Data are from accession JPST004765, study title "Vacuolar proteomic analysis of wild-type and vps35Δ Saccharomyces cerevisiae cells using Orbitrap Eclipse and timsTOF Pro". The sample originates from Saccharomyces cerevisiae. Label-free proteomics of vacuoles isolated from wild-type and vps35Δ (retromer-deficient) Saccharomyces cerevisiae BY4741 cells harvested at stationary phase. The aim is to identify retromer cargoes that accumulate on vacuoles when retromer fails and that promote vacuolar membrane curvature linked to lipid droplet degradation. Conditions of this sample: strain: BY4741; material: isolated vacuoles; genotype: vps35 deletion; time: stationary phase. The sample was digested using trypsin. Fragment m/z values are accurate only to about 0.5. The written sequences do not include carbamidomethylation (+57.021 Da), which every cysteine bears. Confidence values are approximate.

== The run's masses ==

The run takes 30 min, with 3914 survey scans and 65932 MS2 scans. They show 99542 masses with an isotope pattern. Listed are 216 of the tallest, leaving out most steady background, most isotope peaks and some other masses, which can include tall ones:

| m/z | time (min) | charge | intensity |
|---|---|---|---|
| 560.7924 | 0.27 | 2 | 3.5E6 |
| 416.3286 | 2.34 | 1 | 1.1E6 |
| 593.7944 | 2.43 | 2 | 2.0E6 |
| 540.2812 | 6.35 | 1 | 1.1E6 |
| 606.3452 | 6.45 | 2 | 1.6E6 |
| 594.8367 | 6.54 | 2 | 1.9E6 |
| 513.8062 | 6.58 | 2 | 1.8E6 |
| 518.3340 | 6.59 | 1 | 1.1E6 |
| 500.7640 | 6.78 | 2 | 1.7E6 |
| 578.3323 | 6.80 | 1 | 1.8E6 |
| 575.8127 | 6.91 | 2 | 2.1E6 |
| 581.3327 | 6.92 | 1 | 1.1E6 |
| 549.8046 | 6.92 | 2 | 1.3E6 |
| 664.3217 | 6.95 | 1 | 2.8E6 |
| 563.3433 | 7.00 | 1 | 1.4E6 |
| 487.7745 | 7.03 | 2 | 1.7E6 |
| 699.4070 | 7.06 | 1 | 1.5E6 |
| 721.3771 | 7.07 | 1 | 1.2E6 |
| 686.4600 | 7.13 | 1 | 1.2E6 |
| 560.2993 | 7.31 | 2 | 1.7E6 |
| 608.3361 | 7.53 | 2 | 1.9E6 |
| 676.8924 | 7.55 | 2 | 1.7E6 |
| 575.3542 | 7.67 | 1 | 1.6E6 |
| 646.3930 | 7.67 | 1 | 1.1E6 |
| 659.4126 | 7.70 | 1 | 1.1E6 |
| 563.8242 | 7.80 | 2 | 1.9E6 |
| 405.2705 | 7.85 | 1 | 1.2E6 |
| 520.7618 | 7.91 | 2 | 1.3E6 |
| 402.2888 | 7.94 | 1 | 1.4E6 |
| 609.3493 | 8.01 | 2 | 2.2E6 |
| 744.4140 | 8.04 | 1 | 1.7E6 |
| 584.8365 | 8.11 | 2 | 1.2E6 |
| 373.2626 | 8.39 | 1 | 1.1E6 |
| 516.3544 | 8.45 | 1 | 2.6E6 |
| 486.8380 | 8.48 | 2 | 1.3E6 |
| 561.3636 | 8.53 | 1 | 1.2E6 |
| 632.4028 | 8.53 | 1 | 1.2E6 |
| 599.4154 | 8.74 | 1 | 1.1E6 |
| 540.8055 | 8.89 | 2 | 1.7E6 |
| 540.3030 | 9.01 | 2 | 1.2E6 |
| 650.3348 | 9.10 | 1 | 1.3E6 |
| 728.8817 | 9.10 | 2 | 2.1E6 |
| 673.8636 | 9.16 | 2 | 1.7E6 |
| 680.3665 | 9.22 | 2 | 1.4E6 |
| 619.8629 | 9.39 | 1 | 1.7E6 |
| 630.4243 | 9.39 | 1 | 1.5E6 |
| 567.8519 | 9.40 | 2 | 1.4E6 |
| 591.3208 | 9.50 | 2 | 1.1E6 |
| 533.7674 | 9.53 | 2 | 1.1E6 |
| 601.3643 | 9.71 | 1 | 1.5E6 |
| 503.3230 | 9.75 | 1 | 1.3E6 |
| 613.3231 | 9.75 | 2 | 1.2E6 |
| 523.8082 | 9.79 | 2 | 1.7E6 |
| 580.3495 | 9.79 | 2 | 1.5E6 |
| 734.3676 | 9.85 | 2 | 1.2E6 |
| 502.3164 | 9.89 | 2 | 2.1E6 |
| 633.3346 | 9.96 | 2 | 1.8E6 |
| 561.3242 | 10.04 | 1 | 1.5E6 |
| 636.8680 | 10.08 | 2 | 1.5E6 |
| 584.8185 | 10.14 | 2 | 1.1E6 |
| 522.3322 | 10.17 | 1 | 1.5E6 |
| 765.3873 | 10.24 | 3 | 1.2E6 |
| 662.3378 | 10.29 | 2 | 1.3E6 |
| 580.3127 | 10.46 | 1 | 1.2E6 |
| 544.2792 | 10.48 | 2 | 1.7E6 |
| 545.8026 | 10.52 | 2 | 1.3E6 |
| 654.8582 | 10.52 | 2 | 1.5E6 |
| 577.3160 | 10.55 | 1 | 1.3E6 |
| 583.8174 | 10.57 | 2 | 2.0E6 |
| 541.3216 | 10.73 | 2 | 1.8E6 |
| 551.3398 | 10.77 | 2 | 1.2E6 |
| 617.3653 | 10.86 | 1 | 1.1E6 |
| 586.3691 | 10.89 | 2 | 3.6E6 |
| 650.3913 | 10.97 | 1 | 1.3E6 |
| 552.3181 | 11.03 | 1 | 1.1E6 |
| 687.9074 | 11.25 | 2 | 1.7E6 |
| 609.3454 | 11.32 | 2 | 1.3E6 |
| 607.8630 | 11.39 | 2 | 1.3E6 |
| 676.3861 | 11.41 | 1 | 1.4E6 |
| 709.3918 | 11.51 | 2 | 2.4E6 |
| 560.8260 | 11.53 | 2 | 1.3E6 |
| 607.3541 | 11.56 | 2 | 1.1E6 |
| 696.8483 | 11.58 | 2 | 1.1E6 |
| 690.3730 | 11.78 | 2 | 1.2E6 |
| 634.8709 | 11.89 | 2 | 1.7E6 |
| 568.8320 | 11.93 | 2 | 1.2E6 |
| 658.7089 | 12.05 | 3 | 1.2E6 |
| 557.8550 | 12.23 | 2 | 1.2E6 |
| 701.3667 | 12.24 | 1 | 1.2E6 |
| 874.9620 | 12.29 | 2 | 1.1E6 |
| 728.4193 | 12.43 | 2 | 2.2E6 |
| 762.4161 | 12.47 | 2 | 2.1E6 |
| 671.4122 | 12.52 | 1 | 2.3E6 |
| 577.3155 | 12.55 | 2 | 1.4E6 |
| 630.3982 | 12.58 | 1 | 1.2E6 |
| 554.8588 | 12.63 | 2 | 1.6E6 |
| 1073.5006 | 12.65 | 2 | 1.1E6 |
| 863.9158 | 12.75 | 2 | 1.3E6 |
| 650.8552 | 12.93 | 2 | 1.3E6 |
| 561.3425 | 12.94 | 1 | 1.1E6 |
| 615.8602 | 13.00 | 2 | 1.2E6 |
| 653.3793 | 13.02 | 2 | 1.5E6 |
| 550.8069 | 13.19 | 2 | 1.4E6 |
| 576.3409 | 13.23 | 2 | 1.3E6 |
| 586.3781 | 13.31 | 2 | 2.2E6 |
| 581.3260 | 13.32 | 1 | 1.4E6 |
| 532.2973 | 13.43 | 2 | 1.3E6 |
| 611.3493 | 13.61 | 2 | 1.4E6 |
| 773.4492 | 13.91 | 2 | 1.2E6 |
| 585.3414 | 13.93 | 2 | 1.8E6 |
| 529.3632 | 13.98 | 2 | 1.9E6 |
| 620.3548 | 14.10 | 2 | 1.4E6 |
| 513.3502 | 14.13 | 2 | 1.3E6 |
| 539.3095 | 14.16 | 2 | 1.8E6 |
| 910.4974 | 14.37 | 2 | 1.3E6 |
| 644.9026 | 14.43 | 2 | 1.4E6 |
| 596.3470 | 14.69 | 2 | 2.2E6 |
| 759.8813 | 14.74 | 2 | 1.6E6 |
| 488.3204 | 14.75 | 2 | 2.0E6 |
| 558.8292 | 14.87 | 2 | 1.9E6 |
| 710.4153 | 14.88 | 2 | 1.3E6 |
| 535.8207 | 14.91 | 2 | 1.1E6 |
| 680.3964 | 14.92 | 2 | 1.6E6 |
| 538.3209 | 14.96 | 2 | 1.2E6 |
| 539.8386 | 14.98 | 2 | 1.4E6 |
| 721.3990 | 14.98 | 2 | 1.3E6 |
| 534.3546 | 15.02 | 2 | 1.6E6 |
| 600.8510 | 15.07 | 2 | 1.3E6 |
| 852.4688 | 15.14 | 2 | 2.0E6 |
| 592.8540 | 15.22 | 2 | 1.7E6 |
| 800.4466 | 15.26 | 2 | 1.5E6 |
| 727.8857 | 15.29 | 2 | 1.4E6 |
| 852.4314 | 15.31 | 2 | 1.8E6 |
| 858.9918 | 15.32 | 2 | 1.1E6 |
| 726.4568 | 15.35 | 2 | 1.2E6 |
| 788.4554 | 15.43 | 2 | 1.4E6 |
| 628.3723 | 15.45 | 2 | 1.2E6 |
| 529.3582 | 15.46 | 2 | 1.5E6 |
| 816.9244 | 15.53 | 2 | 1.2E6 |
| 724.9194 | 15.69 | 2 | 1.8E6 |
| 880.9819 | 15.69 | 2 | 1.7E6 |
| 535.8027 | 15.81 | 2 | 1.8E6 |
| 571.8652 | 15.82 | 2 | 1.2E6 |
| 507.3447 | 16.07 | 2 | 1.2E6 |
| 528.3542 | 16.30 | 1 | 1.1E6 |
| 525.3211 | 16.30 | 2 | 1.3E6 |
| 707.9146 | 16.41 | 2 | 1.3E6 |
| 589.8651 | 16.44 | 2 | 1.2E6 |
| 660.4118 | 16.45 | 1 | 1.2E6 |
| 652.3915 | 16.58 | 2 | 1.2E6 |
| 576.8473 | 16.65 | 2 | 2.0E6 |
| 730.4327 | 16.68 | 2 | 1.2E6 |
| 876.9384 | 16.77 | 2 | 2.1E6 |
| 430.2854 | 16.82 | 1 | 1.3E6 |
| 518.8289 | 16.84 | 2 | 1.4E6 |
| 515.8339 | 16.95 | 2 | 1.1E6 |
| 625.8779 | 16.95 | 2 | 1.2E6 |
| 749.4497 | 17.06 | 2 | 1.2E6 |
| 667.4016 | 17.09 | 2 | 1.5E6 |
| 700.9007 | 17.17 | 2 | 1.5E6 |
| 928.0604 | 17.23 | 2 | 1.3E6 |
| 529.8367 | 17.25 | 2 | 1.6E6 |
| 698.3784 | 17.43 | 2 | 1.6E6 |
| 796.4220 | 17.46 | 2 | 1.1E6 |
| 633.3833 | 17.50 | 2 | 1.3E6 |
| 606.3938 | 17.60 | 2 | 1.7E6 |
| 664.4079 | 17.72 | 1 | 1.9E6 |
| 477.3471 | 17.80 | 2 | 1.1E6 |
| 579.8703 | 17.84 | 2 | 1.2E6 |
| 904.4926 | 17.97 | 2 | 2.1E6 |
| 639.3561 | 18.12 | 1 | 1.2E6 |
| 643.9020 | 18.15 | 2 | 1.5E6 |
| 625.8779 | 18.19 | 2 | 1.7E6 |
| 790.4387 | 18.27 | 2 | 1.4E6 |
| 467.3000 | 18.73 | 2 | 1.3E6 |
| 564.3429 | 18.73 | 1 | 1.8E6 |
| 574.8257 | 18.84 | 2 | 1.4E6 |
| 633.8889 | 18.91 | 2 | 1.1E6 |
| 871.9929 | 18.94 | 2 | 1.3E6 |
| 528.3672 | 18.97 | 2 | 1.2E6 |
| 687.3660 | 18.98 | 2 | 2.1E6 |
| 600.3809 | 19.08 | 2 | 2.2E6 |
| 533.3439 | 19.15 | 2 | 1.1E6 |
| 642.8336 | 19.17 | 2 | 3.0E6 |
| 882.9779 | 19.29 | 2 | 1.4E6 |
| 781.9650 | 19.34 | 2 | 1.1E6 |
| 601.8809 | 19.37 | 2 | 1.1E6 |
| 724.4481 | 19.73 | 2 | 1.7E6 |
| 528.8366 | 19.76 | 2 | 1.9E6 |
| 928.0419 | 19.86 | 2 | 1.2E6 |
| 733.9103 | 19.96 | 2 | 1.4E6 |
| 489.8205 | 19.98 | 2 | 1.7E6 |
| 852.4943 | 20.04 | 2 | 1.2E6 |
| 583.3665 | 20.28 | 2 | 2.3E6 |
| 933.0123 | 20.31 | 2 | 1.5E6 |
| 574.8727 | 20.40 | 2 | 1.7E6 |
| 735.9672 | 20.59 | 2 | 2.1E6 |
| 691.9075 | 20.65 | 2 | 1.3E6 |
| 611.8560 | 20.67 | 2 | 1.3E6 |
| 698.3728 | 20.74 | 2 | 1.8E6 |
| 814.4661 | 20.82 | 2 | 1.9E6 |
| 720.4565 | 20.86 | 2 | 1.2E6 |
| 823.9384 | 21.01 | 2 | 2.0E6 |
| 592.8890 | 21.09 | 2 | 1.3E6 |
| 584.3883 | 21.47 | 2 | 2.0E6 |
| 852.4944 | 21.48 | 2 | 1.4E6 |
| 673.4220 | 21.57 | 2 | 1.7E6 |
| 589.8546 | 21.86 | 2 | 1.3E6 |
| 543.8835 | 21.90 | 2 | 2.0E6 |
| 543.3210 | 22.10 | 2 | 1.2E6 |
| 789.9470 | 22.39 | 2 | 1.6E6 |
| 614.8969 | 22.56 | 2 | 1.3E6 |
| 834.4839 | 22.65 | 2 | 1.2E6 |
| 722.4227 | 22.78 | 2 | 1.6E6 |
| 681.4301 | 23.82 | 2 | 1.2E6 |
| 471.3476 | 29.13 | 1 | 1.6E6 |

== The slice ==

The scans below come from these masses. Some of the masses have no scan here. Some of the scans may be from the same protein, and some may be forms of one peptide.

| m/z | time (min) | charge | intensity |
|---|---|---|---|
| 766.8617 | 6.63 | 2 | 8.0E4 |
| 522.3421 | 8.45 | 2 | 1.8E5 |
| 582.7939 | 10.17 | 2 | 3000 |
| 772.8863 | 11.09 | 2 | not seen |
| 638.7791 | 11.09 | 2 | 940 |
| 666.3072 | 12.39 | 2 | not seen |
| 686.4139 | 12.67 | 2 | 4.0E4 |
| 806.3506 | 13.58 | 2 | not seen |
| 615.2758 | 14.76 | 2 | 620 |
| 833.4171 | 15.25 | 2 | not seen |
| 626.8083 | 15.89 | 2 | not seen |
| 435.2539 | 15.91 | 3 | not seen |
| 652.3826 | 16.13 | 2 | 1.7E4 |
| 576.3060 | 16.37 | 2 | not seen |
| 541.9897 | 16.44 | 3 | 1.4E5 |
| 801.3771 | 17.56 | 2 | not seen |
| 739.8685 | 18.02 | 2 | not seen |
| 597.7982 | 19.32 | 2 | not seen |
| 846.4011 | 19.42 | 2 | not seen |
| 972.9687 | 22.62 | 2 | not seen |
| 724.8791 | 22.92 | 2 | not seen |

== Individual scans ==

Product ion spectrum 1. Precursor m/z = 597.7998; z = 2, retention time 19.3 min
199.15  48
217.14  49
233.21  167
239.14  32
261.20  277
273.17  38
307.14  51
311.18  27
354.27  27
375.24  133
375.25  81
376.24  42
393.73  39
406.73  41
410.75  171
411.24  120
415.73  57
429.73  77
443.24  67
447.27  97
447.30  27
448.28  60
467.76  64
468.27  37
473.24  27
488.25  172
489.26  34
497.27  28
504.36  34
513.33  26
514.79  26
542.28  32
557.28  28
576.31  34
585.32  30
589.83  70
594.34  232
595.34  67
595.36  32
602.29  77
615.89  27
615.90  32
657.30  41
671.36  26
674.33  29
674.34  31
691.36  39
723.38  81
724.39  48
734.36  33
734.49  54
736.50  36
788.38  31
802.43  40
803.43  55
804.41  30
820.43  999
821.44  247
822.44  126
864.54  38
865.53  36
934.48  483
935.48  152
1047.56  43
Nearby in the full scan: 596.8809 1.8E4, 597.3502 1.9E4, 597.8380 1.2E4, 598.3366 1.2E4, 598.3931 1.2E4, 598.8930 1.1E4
Top candidate: FLNPEFNWK - 0.99
Labelled peaks: 820.43 y6, 934.48 y7, 261.20 b2, 821.44 y6 iso1, 594.34 y4, 410.75 y6++, 233.21 a2, 935.48 y7 iso1, 375.24 b3, 447.27 y3, 723.38 y5, 595.34 y4 iso1, 467.76 y7++, 803.43 y6-NH3, 724.39 y5 iso1, 1047.56 y8, 802.43 y6-H2O, 576.31 y4-H2O, 804.41 y6-NH3 iso1

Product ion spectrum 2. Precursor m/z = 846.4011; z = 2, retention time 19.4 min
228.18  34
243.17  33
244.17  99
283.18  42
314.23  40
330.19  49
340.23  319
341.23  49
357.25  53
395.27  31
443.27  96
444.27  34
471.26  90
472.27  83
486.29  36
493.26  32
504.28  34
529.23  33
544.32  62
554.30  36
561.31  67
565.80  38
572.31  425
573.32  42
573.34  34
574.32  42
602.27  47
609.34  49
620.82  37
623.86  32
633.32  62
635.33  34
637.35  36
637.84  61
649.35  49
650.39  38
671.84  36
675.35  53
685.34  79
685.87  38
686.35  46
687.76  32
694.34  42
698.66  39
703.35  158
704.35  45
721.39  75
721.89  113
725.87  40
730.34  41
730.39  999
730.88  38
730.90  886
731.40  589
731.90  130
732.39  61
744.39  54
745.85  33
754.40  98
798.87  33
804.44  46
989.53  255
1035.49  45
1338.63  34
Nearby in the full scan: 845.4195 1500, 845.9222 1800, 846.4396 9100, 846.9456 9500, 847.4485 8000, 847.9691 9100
Top candidate: TMPIEMPDKYELGPA - 0.99
Labelled peaks: 730.39 y13++, 572.31 b5, 340.23 y4-NH3, 989.53 y9, 703.35 b6, 244.17 y3, 443.27 b4, 685.34 b6-H2O, 544.32 a5, 357.25 y4, 675.35 a6, 330.19 b3, 649.35 y6, 704.35 b6 iso1, 573.32 b5 iso1, 554.30 b5-H2O, 486.29 y5, 444.27 b4 iso1

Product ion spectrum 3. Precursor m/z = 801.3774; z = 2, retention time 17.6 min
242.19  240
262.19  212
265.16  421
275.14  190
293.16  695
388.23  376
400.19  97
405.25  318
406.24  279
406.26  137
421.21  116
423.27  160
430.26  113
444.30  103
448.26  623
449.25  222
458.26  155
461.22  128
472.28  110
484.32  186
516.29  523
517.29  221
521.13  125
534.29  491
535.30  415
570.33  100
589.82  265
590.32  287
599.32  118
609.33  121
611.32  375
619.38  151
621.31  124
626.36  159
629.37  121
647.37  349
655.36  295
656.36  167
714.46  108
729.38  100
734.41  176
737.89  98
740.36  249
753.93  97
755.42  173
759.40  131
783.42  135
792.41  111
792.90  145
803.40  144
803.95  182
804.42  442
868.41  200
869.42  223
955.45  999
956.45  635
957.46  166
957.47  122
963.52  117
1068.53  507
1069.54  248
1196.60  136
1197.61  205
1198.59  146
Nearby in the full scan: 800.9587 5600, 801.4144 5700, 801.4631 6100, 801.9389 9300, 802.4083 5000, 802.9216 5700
Top candidate: EYIQLSQEYWDK - 0.99
Labelled peaks: 955.45 y7, 293.16 b2, 956.45 y7 iso1, 448.26 y3, 516.29 b4-H2O, 1068.53 y8, 534.29 b4, 265.16 a2, 388.23 b3-H2O, 611.32 y4, 647.37 b5, 655.36 y10++, 406.24 b3, 740.36 y5, 1069.54 y8 iso1, 449.25 y3 iso1, 262.19 y2, 868.41 y6, 275.14 b2-H2O, 734.41 b6, 619.38 a5, 1196.60 y9, 629.37 b5-H2O, 963.52 a8, 430.26 y3-H2O, 792.41 prec-H2O++

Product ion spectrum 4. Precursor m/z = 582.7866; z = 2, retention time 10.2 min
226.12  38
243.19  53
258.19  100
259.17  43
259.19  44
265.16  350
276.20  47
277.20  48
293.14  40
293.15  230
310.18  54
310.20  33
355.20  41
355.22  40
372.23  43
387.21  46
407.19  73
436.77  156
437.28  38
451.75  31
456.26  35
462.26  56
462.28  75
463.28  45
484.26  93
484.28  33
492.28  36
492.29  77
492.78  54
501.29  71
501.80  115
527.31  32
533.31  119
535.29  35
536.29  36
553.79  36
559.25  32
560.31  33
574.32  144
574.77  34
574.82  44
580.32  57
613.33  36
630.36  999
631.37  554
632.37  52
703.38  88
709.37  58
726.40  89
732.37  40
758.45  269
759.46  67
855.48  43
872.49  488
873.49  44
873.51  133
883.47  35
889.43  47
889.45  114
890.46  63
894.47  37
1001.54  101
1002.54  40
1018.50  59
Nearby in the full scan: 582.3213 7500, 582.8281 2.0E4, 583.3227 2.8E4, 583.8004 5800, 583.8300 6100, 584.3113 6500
Top candidate: YENKPAWEK - 0.99
Labelled peaks: 630.36 y5, 872.49 y7, 265.16 a2, 758.45 y6, 293.15 b2, 436.77 y7++, 533.31 y4, 889.45 b7, 1001.54 y8, 258.19 y2-H2O or y4-H2O++, 703.38 b6, 462.28 y3, 407.19 b3, 759.46 y6 iso1, 890.46 b7 iso1, 1018.50 b8, 632.37 b5, 276.20 y2, 873.49 y7 iso1, 855.48 y7-NH3, 1002.54 y8 iso1, 613.33 y5-NH3, 535.29 b4

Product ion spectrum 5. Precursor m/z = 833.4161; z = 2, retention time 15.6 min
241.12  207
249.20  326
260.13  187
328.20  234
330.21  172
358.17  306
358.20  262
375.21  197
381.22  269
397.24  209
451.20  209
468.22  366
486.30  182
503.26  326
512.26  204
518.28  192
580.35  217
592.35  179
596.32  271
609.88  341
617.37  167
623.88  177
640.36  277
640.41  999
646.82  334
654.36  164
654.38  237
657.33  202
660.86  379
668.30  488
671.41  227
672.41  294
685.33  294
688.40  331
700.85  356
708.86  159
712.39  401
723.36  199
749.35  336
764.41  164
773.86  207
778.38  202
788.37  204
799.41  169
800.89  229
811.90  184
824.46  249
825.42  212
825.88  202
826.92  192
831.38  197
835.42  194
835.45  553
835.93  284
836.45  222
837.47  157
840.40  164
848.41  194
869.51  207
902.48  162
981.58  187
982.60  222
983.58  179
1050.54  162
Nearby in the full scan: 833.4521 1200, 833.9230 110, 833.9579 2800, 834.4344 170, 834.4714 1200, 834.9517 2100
Top candidate: NDQQQAPLMPPADIK - 0.90
Labelled peaks: 640.41 y6, 668.30 b6-NH3, 468.22 b4-H2O, 358.17 b3, 685.33 b6, 596.32 b5-H2O, 824.46 prec-H2O++, 657.33 a6, 375.21 y3, 260.13 y2, 981.58 y9, 486.30 b4, 330.21 a3, 764.41 b7-H2O

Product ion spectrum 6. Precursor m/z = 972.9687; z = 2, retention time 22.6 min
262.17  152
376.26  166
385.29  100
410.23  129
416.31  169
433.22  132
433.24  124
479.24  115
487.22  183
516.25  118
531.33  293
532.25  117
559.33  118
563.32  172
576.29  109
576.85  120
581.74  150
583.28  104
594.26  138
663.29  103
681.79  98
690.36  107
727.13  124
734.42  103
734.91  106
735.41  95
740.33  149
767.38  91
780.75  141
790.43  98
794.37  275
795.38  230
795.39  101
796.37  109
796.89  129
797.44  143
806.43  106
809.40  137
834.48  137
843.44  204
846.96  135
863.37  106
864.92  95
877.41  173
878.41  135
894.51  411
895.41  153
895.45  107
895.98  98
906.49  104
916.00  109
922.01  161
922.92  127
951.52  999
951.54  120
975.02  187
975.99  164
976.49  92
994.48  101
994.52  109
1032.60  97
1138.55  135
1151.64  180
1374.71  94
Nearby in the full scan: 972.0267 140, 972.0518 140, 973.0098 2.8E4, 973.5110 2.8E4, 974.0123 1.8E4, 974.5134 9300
Top candidate: PYSMDSLTVGSYLDLAGR - 0.99
Labelled peaks: 951.52 y9, 894.51 y8, 531.33 y5, 794.37 b7, 1151.64 y11, 877.41 b8-H2O, 416.31 y4, 895.41 b8, 594.26 b5, 1138.55 b11, 532.25 y5 iso1, 479.24 b4, 576.29 b5-H2O, 994.52 b9, 663.29 b6-H2O, 790.43 y7-NH3 or y15-H2O++, 1032.60 y10-H2O, 976.49 b9-H2O

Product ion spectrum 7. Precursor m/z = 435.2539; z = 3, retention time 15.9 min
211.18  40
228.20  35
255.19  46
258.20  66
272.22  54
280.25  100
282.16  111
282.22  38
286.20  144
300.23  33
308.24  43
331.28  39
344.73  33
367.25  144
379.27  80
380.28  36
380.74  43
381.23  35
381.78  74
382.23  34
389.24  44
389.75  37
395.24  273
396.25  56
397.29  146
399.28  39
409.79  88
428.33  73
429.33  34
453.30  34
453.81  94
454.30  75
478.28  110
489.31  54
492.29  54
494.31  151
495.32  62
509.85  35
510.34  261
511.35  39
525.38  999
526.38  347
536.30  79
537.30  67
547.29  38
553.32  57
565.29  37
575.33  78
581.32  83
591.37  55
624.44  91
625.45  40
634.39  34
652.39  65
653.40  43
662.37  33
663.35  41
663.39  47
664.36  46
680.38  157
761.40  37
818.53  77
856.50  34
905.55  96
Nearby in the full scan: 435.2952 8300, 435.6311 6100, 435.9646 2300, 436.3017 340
Top candidate: VWLSGHVPPIAK - 0.99
Labelled peaks: 525.38 y5, 526.38 y5 iso1, 680.38 b6, 286.20 b2, 478.28 b9-H2O++, 905.55 y9, 624.44 y6, 409.79 y8++, 818.53 y8, 428.33 y4, 258.20 a2, 625.45 y6 iso1, 399.28 b3, 331.28 y3, 509.85 y10++, 453.30 y9++, 662.37 b6-H2O

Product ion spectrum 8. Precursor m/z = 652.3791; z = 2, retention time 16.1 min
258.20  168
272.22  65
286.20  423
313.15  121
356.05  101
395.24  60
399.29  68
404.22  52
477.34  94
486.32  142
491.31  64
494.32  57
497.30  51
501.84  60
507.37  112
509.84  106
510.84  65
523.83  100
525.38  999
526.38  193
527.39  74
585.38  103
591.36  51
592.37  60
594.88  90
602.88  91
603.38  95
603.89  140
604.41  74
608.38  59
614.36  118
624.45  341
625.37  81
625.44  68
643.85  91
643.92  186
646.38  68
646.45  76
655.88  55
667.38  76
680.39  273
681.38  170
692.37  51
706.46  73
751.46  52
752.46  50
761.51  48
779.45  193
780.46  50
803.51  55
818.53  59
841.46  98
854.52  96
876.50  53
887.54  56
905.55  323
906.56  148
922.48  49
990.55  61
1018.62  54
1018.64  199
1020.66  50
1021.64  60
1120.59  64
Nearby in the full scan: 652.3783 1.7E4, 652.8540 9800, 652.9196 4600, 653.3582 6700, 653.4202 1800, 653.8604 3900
Same neutral mass as scan 7, in a different charge state and at about the same time. The peaks in common include scan 7's b2, b3, b6, y5, y6, y8, y9 and y10++.
Top candidate: VWLSGHVPPIAK - 0.99
Labelled peaks: 525.38 y5, 286.20 b2, 624.45 y6, 905.55 y9, 680.39 b6, 1018.64 y10, 526.38 y5 iso1, 779.45 b7, 258.20 a2, 906.56 y9 iso1, 486.32 b4, 507.37 y5-H2O, 509.84 y10++, 602.88 y11++, 625.37 y6 iso1, 399.29 b3, 818.53 y8, 887.54 y9-H2O, 876.50 b8, 751.46 a7, 780.46 b7 iso1

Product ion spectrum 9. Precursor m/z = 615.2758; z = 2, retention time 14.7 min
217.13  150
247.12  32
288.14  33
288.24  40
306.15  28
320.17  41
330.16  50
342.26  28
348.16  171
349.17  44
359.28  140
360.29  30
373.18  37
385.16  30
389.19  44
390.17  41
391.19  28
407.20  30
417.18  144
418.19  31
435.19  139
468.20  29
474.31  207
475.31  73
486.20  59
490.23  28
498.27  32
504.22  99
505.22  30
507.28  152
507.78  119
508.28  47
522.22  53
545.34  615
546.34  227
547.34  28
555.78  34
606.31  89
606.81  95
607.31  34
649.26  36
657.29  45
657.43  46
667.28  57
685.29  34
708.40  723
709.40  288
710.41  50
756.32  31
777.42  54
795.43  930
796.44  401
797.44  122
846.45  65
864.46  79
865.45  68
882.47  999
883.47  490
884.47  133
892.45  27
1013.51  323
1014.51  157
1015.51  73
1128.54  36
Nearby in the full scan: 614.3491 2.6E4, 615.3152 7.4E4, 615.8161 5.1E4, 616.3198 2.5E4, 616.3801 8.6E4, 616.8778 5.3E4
Top candidate: MFSRWMEDK - 0.30
Labelled peaks: 708.40 y5, 709.40 y5 iso1, 348.16 b3-H2O, 504.22 b4-H2O or y4-H2O, 606.31 prec-H2O++, 864.46 y6, 846.45 y6-H2O, 373.18 y3-H2O

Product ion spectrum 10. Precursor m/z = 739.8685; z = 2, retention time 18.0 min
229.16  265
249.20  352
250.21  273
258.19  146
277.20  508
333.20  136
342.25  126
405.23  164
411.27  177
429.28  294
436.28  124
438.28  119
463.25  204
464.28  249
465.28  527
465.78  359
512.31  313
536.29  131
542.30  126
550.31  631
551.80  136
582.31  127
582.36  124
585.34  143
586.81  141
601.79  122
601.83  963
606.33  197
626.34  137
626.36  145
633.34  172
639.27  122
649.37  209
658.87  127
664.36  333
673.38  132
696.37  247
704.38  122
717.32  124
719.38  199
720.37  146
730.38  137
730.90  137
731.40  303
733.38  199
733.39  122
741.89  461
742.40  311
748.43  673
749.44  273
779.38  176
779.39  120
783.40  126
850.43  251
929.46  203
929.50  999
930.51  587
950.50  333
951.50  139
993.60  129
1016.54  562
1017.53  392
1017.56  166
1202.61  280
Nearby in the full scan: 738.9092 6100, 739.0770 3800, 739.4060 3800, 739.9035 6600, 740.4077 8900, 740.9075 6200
Top candidate: YIWSPINAANDSK - 0.90
Labelled peaks: 929.50 y9, 601.83 y11++, 550.31 b4, 930.51 y9 iso1, 1016.54 y10, 465.28 y9++, 277.20 b2, 1017.53 y10 iso1, 249.20 a2, 742.40 b6-H2O, 1202.61 y11, 463.25 y4 or b3, 719.38 y7, 730.90 prec-H2O++

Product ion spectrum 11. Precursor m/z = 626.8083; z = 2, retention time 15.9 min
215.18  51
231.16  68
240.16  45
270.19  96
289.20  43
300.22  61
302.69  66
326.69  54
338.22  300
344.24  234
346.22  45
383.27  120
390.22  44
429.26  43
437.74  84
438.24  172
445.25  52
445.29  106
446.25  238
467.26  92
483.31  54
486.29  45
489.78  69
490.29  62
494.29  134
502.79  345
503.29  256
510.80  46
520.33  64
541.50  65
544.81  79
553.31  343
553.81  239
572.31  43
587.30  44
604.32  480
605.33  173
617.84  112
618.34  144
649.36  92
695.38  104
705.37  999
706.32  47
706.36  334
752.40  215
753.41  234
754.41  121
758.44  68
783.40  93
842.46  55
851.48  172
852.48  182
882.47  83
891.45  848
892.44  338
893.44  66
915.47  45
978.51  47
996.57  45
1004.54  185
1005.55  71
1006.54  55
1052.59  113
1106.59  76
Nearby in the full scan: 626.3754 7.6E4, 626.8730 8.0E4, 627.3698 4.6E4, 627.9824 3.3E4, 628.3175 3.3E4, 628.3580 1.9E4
Top candidate: FTLWTHEYR - 0.99
Labelled peaks: 705.37 y5, 891.45 y6, 604.32 y4, 502.79 y7++, 553.31 y8++, 892.44 y6 iso1, 338.22 y2, 446.25 y6++, 344.24 b3-H2O, 1004.54 y7, 605.33 y4 iso1, 617.84 prec-H2O++, 467.26 y3, 649.36 b5, 1005.55 y7 iso1, 231.16 b2-H2O, 758.44 a6, 302.69 y4++, 520.33 a4, 706.32 y5 iso1, 915.47 b7, 587.30 y4-NH3

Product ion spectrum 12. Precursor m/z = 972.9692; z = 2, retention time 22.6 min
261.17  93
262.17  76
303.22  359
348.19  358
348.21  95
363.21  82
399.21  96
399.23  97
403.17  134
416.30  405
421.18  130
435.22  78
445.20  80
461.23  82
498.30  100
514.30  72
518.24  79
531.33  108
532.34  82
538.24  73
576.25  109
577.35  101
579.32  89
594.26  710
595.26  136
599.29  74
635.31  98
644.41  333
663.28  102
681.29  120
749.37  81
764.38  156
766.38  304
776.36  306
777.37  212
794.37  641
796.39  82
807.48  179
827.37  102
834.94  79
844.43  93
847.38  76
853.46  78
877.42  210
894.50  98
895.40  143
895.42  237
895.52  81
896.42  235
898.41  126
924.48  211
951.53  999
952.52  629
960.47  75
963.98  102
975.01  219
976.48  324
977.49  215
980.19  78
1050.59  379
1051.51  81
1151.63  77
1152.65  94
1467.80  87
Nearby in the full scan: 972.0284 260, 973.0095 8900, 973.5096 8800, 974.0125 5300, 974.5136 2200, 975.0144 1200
Same precursor as scan 6 and at about the same time. Shared peaks include scan 6's b5, b7, b8, y4, y5, y8, y9 and y11.
Top candidate: PYSMDSLTVGSYLDLAGR - 0.99
Labelled peaks: 951.53 y9, 594.26 b5, 794.37 b7, 952.52 y9 iso1, 416.30 y4, 1050.59 y10, 303.22 y3, 348.19 b3, 644.41 y6, 976.48 b9-H2O, 776.36 b7-H2O, 766.38 a7, 895.42 b8, 977.49 b9-H2O iso1, 924.48 y17++, 877.42 b8-H2O, 807.48 y7, 595.26 b5 iso1, 681.29 b6, 576.25 b5-H2O, 531.33 y5, 663.28 b6-H2O, 963.98 prec-H2O++, 894.50 y8, 399.23 y4-NH3, 261.17 b2, 461.23 b4-H2O, 1151.63 y11, 514.30 y5-NH3

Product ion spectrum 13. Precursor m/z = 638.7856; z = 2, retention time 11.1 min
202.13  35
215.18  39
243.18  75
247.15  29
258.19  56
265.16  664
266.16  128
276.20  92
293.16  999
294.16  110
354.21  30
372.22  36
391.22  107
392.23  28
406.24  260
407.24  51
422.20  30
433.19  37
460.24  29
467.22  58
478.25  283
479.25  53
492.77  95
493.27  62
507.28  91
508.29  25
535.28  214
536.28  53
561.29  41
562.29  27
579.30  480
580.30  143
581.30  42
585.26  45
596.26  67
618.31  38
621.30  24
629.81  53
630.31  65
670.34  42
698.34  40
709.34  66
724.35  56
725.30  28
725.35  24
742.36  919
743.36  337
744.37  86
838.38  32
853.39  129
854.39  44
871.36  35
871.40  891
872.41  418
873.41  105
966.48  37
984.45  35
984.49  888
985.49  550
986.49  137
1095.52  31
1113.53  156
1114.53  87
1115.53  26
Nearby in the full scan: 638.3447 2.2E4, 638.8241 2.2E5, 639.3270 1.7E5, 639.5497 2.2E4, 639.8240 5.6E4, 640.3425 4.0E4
Top candidate: YEIEYTSDEK - 0.90
Labelled peaks: 293.16 b2, 742.36 y6, 871.40 y7, 984.49 y8, 265.16 a2, 985.49 y8 iso1, 579.30 y5, 872.41 y7 iso1, 743.36 y6 iso1, 478.25 y4, 406.24 b3, 535.28 b4, 1113.53 y9, 580.30 y5 iso1, 853.39 y7-H2O, 391.22 y3, 492.77 y8++, 276.20 y2, 507.28 a4, 1114.53 y9 iso1, 258.19 y2-H2O, 724.35 y6-H2O, 629.81 prec-H2O++, 479.25 y4 iso1, 536.28 b4 iso1, 407.24 b3 iso1, 670.34 a5, 561.29 y5-H2O, 698.34 b5, 966.48 y8-H2O, 1095.52 y9-H2O, 460.24 y4-H2O, 392.23 y3 iso1

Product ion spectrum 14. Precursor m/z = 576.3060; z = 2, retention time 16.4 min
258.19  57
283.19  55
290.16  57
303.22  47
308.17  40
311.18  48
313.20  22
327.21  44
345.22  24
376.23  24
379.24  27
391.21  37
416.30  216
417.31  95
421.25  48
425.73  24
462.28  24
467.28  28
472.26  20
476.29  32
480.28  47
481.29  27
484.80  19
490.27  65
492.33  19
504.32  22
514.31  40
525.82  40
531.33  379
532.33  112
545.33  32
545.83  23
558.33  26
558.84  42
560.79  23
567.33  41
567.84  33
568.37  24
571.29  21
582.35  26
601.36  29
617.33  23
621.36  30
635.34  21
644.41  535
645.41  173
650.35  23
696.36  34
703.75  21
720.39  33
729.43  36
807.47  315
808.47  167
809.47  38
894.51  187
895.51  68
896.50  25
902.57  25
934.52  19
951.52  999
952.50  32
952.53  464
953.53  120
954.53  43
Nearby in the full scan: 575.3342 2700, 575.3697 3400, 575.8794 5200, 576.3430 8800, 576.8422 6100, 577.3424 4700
Against scan 6, this peptide measures about 793.33 Da lighter. The peaks in common include scan 6's y4, y5, y8 and y9. Shifted by that mass: that scan's b11 to 345.22 (b4 here).
Top candidate: TVGSYLDLAGR - 0.99
Labelled peaks: 951.52 y9, 644.41 y6, 531.33 y5, 807.47 y7, 416.30 y4, 894.51 y8, 645.41 y6 iso1, 808.47 y7 iso1, 532.33 y5 iso1, 895.51 y8 iso1, 490.27 b5-H2O, 258.19 b3, 480.28 a5, 303.22 y3, 327.21 b4-H2O, 514.31 y5-NH3, 952.50 y9 iso1, 621.36 b6, 902.57 b9-H2O, 345.22 b4, 934.52 y9-NH3

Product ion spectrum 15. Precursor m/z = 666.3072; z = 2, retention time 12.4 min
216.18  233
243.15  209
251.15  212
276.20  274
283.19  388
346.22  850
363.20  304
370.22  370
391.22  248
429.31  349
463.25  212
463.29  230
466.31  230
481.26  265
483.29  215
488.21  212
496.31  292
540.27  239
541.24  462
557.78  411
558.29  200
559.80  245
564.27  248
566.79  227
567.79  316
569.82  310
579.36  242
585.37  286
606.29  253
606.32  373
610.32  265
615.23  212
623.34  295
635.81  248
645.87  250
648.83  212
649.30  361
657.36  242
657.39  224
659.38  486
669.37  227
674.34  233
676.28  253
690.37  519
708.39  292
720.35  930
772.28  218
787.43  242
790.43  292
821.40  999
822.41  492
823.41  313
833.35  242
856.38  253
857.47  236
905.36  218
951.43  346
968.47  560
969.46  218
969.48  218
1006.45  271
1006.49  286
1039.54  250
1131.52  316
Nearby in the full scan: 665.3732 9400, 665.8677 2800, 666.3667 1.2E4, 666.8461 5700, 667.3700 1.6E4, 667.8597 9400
Top candidate: LSYFTNTNDEK - 0.99
Labelled peaks: 821.40 y7, 720.35 y6, 346.22 b3-H2O, 968.47 y8, 822.41 y7 iso1, 606.32 y5, 1131.52 y9, 708.39 b6-H2O, 276.20 y2, 1039.54 b9-NH3, 391.22 y3, 657.36 prec-H2O++, 969.46 y8 iso1, 483.29 a4, 488.21 y4-NH3

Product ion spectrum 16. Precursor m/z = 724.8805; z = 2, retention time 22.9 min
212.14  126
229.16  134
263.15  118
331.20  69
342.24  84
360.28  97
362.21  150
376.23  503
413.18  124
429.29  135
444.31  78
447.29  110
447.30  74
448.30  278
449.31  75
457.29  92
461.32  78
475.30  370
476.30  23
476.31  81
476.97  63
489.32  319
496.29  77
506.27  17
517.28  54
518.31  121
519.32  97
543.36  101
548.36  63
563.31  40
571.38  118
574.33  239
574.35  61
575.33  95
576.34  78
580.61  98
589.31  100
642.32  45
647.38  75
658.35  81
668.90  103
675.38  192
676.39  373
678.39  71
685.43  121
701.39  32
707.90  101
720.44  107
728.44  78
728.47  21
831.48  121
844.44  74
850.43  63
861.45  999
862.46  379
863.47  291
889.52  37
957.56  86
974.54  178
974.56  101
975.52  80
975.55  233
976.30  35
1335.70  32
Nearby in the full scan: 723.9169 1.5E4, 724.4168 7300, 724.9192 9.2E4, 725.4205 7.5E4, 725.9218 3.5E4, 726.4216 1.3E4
Top candidate: IDFVIWTGDNIR - 0.99
Labelled peaks: 861.45 y7, 376.23 b3, 862.46 y7 iso1, 475.30 b4, 574.33 y5, 675.38 y6, 974.54 y8, 229.16 b2, 212.14 b2-NH3, 571.38 b5-NH3, 447.29 a4, 457.29 b4-H2O, 957.56 y8-NH3, 658.35 y6-NH3, 844.44 y7-NH3, 517.28 y4, 1335.70 y11, 476.30 b4 iso1

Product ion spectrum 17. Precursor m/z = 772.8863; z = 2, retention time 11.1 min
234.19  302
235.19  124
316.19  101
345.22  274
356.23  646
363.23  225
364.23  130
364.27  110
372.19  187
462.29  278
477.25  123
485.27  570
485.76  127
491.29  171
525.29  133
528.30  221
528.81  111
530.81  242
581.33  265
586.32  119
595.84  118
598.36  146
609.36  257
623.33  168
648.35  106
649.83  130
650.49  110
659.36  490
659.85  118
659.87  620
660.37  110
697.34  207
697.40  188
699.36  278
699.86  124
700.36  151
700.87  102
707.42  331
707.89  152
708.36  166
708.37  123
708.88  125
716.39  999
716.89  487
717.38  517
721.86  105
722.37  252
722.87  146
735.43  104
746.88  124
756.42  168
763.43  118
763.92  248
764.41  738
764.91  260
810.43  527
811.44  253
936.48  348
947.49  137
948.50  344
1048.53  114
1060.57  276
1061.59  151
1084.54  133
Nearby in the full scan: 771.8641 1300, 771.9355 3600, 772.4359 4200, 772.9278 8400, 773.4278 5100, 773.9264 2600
Top candidate: INQELHNSFVESK - 0.99
Labelled peaks: 716.39 y12++, 356.23 b3, 485.27 b4, 810.43 y7, 659.36 y11++, 936.48 b8, 234.19 y2, 462.29 y4, 1060.57 y9, 345.22 y3-H2O, 581.33 b5-NH3, 609.36 y5, 811.44 y7 iso1, 763.92 prec-H2O++, 530.81 y9++, 363.23 y3, 1061.59 y9 iso1, 598.36 b5, 947.49 y8, 735.43 b6

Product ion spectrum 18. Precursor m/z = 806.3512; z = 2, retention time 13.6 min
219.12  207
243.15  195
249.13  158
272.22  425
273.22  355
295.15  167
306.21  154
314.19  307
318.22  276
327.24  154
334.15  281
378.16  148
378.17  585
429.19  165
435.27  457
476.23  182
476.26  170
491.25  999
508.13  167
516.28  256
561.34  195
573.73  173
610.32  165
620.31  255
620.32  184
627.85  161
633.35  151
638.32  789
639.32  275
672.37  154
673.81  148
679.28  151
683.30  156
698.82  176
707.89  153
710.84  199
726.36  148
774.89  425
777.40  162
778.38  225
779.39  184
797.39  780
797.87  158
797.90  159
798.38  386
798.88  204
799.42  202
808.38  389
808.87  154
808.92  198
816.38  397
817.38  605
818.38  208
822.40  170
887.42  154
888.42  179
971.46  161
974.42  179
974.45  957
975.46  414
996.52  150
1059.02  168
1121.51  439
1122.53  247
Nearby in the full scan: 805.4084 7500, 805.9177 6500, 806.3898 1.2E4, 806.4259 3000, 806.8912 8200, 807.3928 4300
Top candidate: M[+15.9949]TELFSAGNEEDPR - 0.99
Labelled peaks: 491.25 b4, 974.45 y9, 638.32 b5, 797.39 prec-H2O++, 378.17 b3, 1121.51 y10, 272.22 y2, 975.46 y9 iso1, 816.38 y7, 639.32 b5 iso1, 516.28 y4, 620.31 b5-H2O, 1122.53 y10 iso1, 778.38 b7-H2O, 561.34 y10++, 610.32 a5, 249.13 b2, 887.42 y8

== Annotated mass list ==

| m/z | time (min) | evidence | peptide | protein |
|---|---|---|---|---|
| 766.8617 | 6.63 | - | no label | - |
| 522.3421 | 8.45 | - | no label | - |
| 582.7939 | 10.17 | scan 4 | YENKPAWEK | PPN1 |
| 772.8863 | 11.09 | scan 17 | INQELHNSFVESK | PPN1 |
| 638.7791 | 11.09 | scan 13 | YEIEYTSDEK | PPN1 |
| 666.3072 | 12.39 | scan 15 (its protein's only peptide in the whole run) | LSYFTNTNDEK | BOI1 (rests on one peptide) |
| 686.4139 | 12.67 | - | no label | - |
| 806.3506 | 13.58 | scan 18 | M[+15.9949]TELFSAGNEEDPR | PPN1 |
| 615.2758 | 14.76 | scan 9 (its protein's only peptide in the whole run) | MFSRWMEDK (only a guess) | YDR537C, if the peptide is right (rests on one peptide) |
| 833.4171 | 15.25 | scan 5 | NDQQQAPLMPPADIK | KIN2 |
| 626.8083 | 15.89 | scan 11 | FTLWTHEYR | PPN1 |
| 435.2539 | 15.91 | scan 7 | VWLSGHVPPIAK | PPN1 |
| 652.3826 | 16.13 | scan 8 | VWLSGHVPPIAK | PPN1 |
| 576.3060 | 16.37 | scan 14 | TVGSYLDLAGR | PPN1 |
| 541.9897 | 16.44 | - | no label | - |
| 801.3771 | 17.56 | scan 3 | EYIQLSQEYWDK | KIN2 |
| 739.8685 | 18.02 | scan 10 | YIWSPINAANDSK | SNX41 |
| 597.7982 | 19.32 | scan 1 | FLNPEFNWK | SNX41 |
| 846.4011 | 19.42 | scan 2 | TMPIEMPDKYELGPA | PPN1 |
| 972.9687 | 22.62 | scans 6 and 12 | PYSMDSLTVGSYLDLAGR | PPN1 |
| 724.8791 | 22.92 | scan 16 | IDFVIWTGDNIR | PPN1 |

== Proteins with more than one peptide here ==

- Scans 1 and 10: 2 peptides of Sorting nexin-41 (SNX41, Q04053). These scans cover residues 185-197 and 228-236 of its 625 residues.
- Scans 2, 4, 6, 7, 8, 11, 12, 13, 14, 16, 17 and 18: 10 peptides of Endopolyphosphatase (PPN1, Q04119). These scans cover residues 163-174, 199-212, 323-334, 344-352, 571-585, 606-618, 623-650 and 652-660 of its 674 residues.
- Scans 3 and 5: 2 peptides of Serine/threonine-protein kinase KIN2 (KIN2, P13186). These scans cover residues 52-66 and 432-443 of its 1147 residues.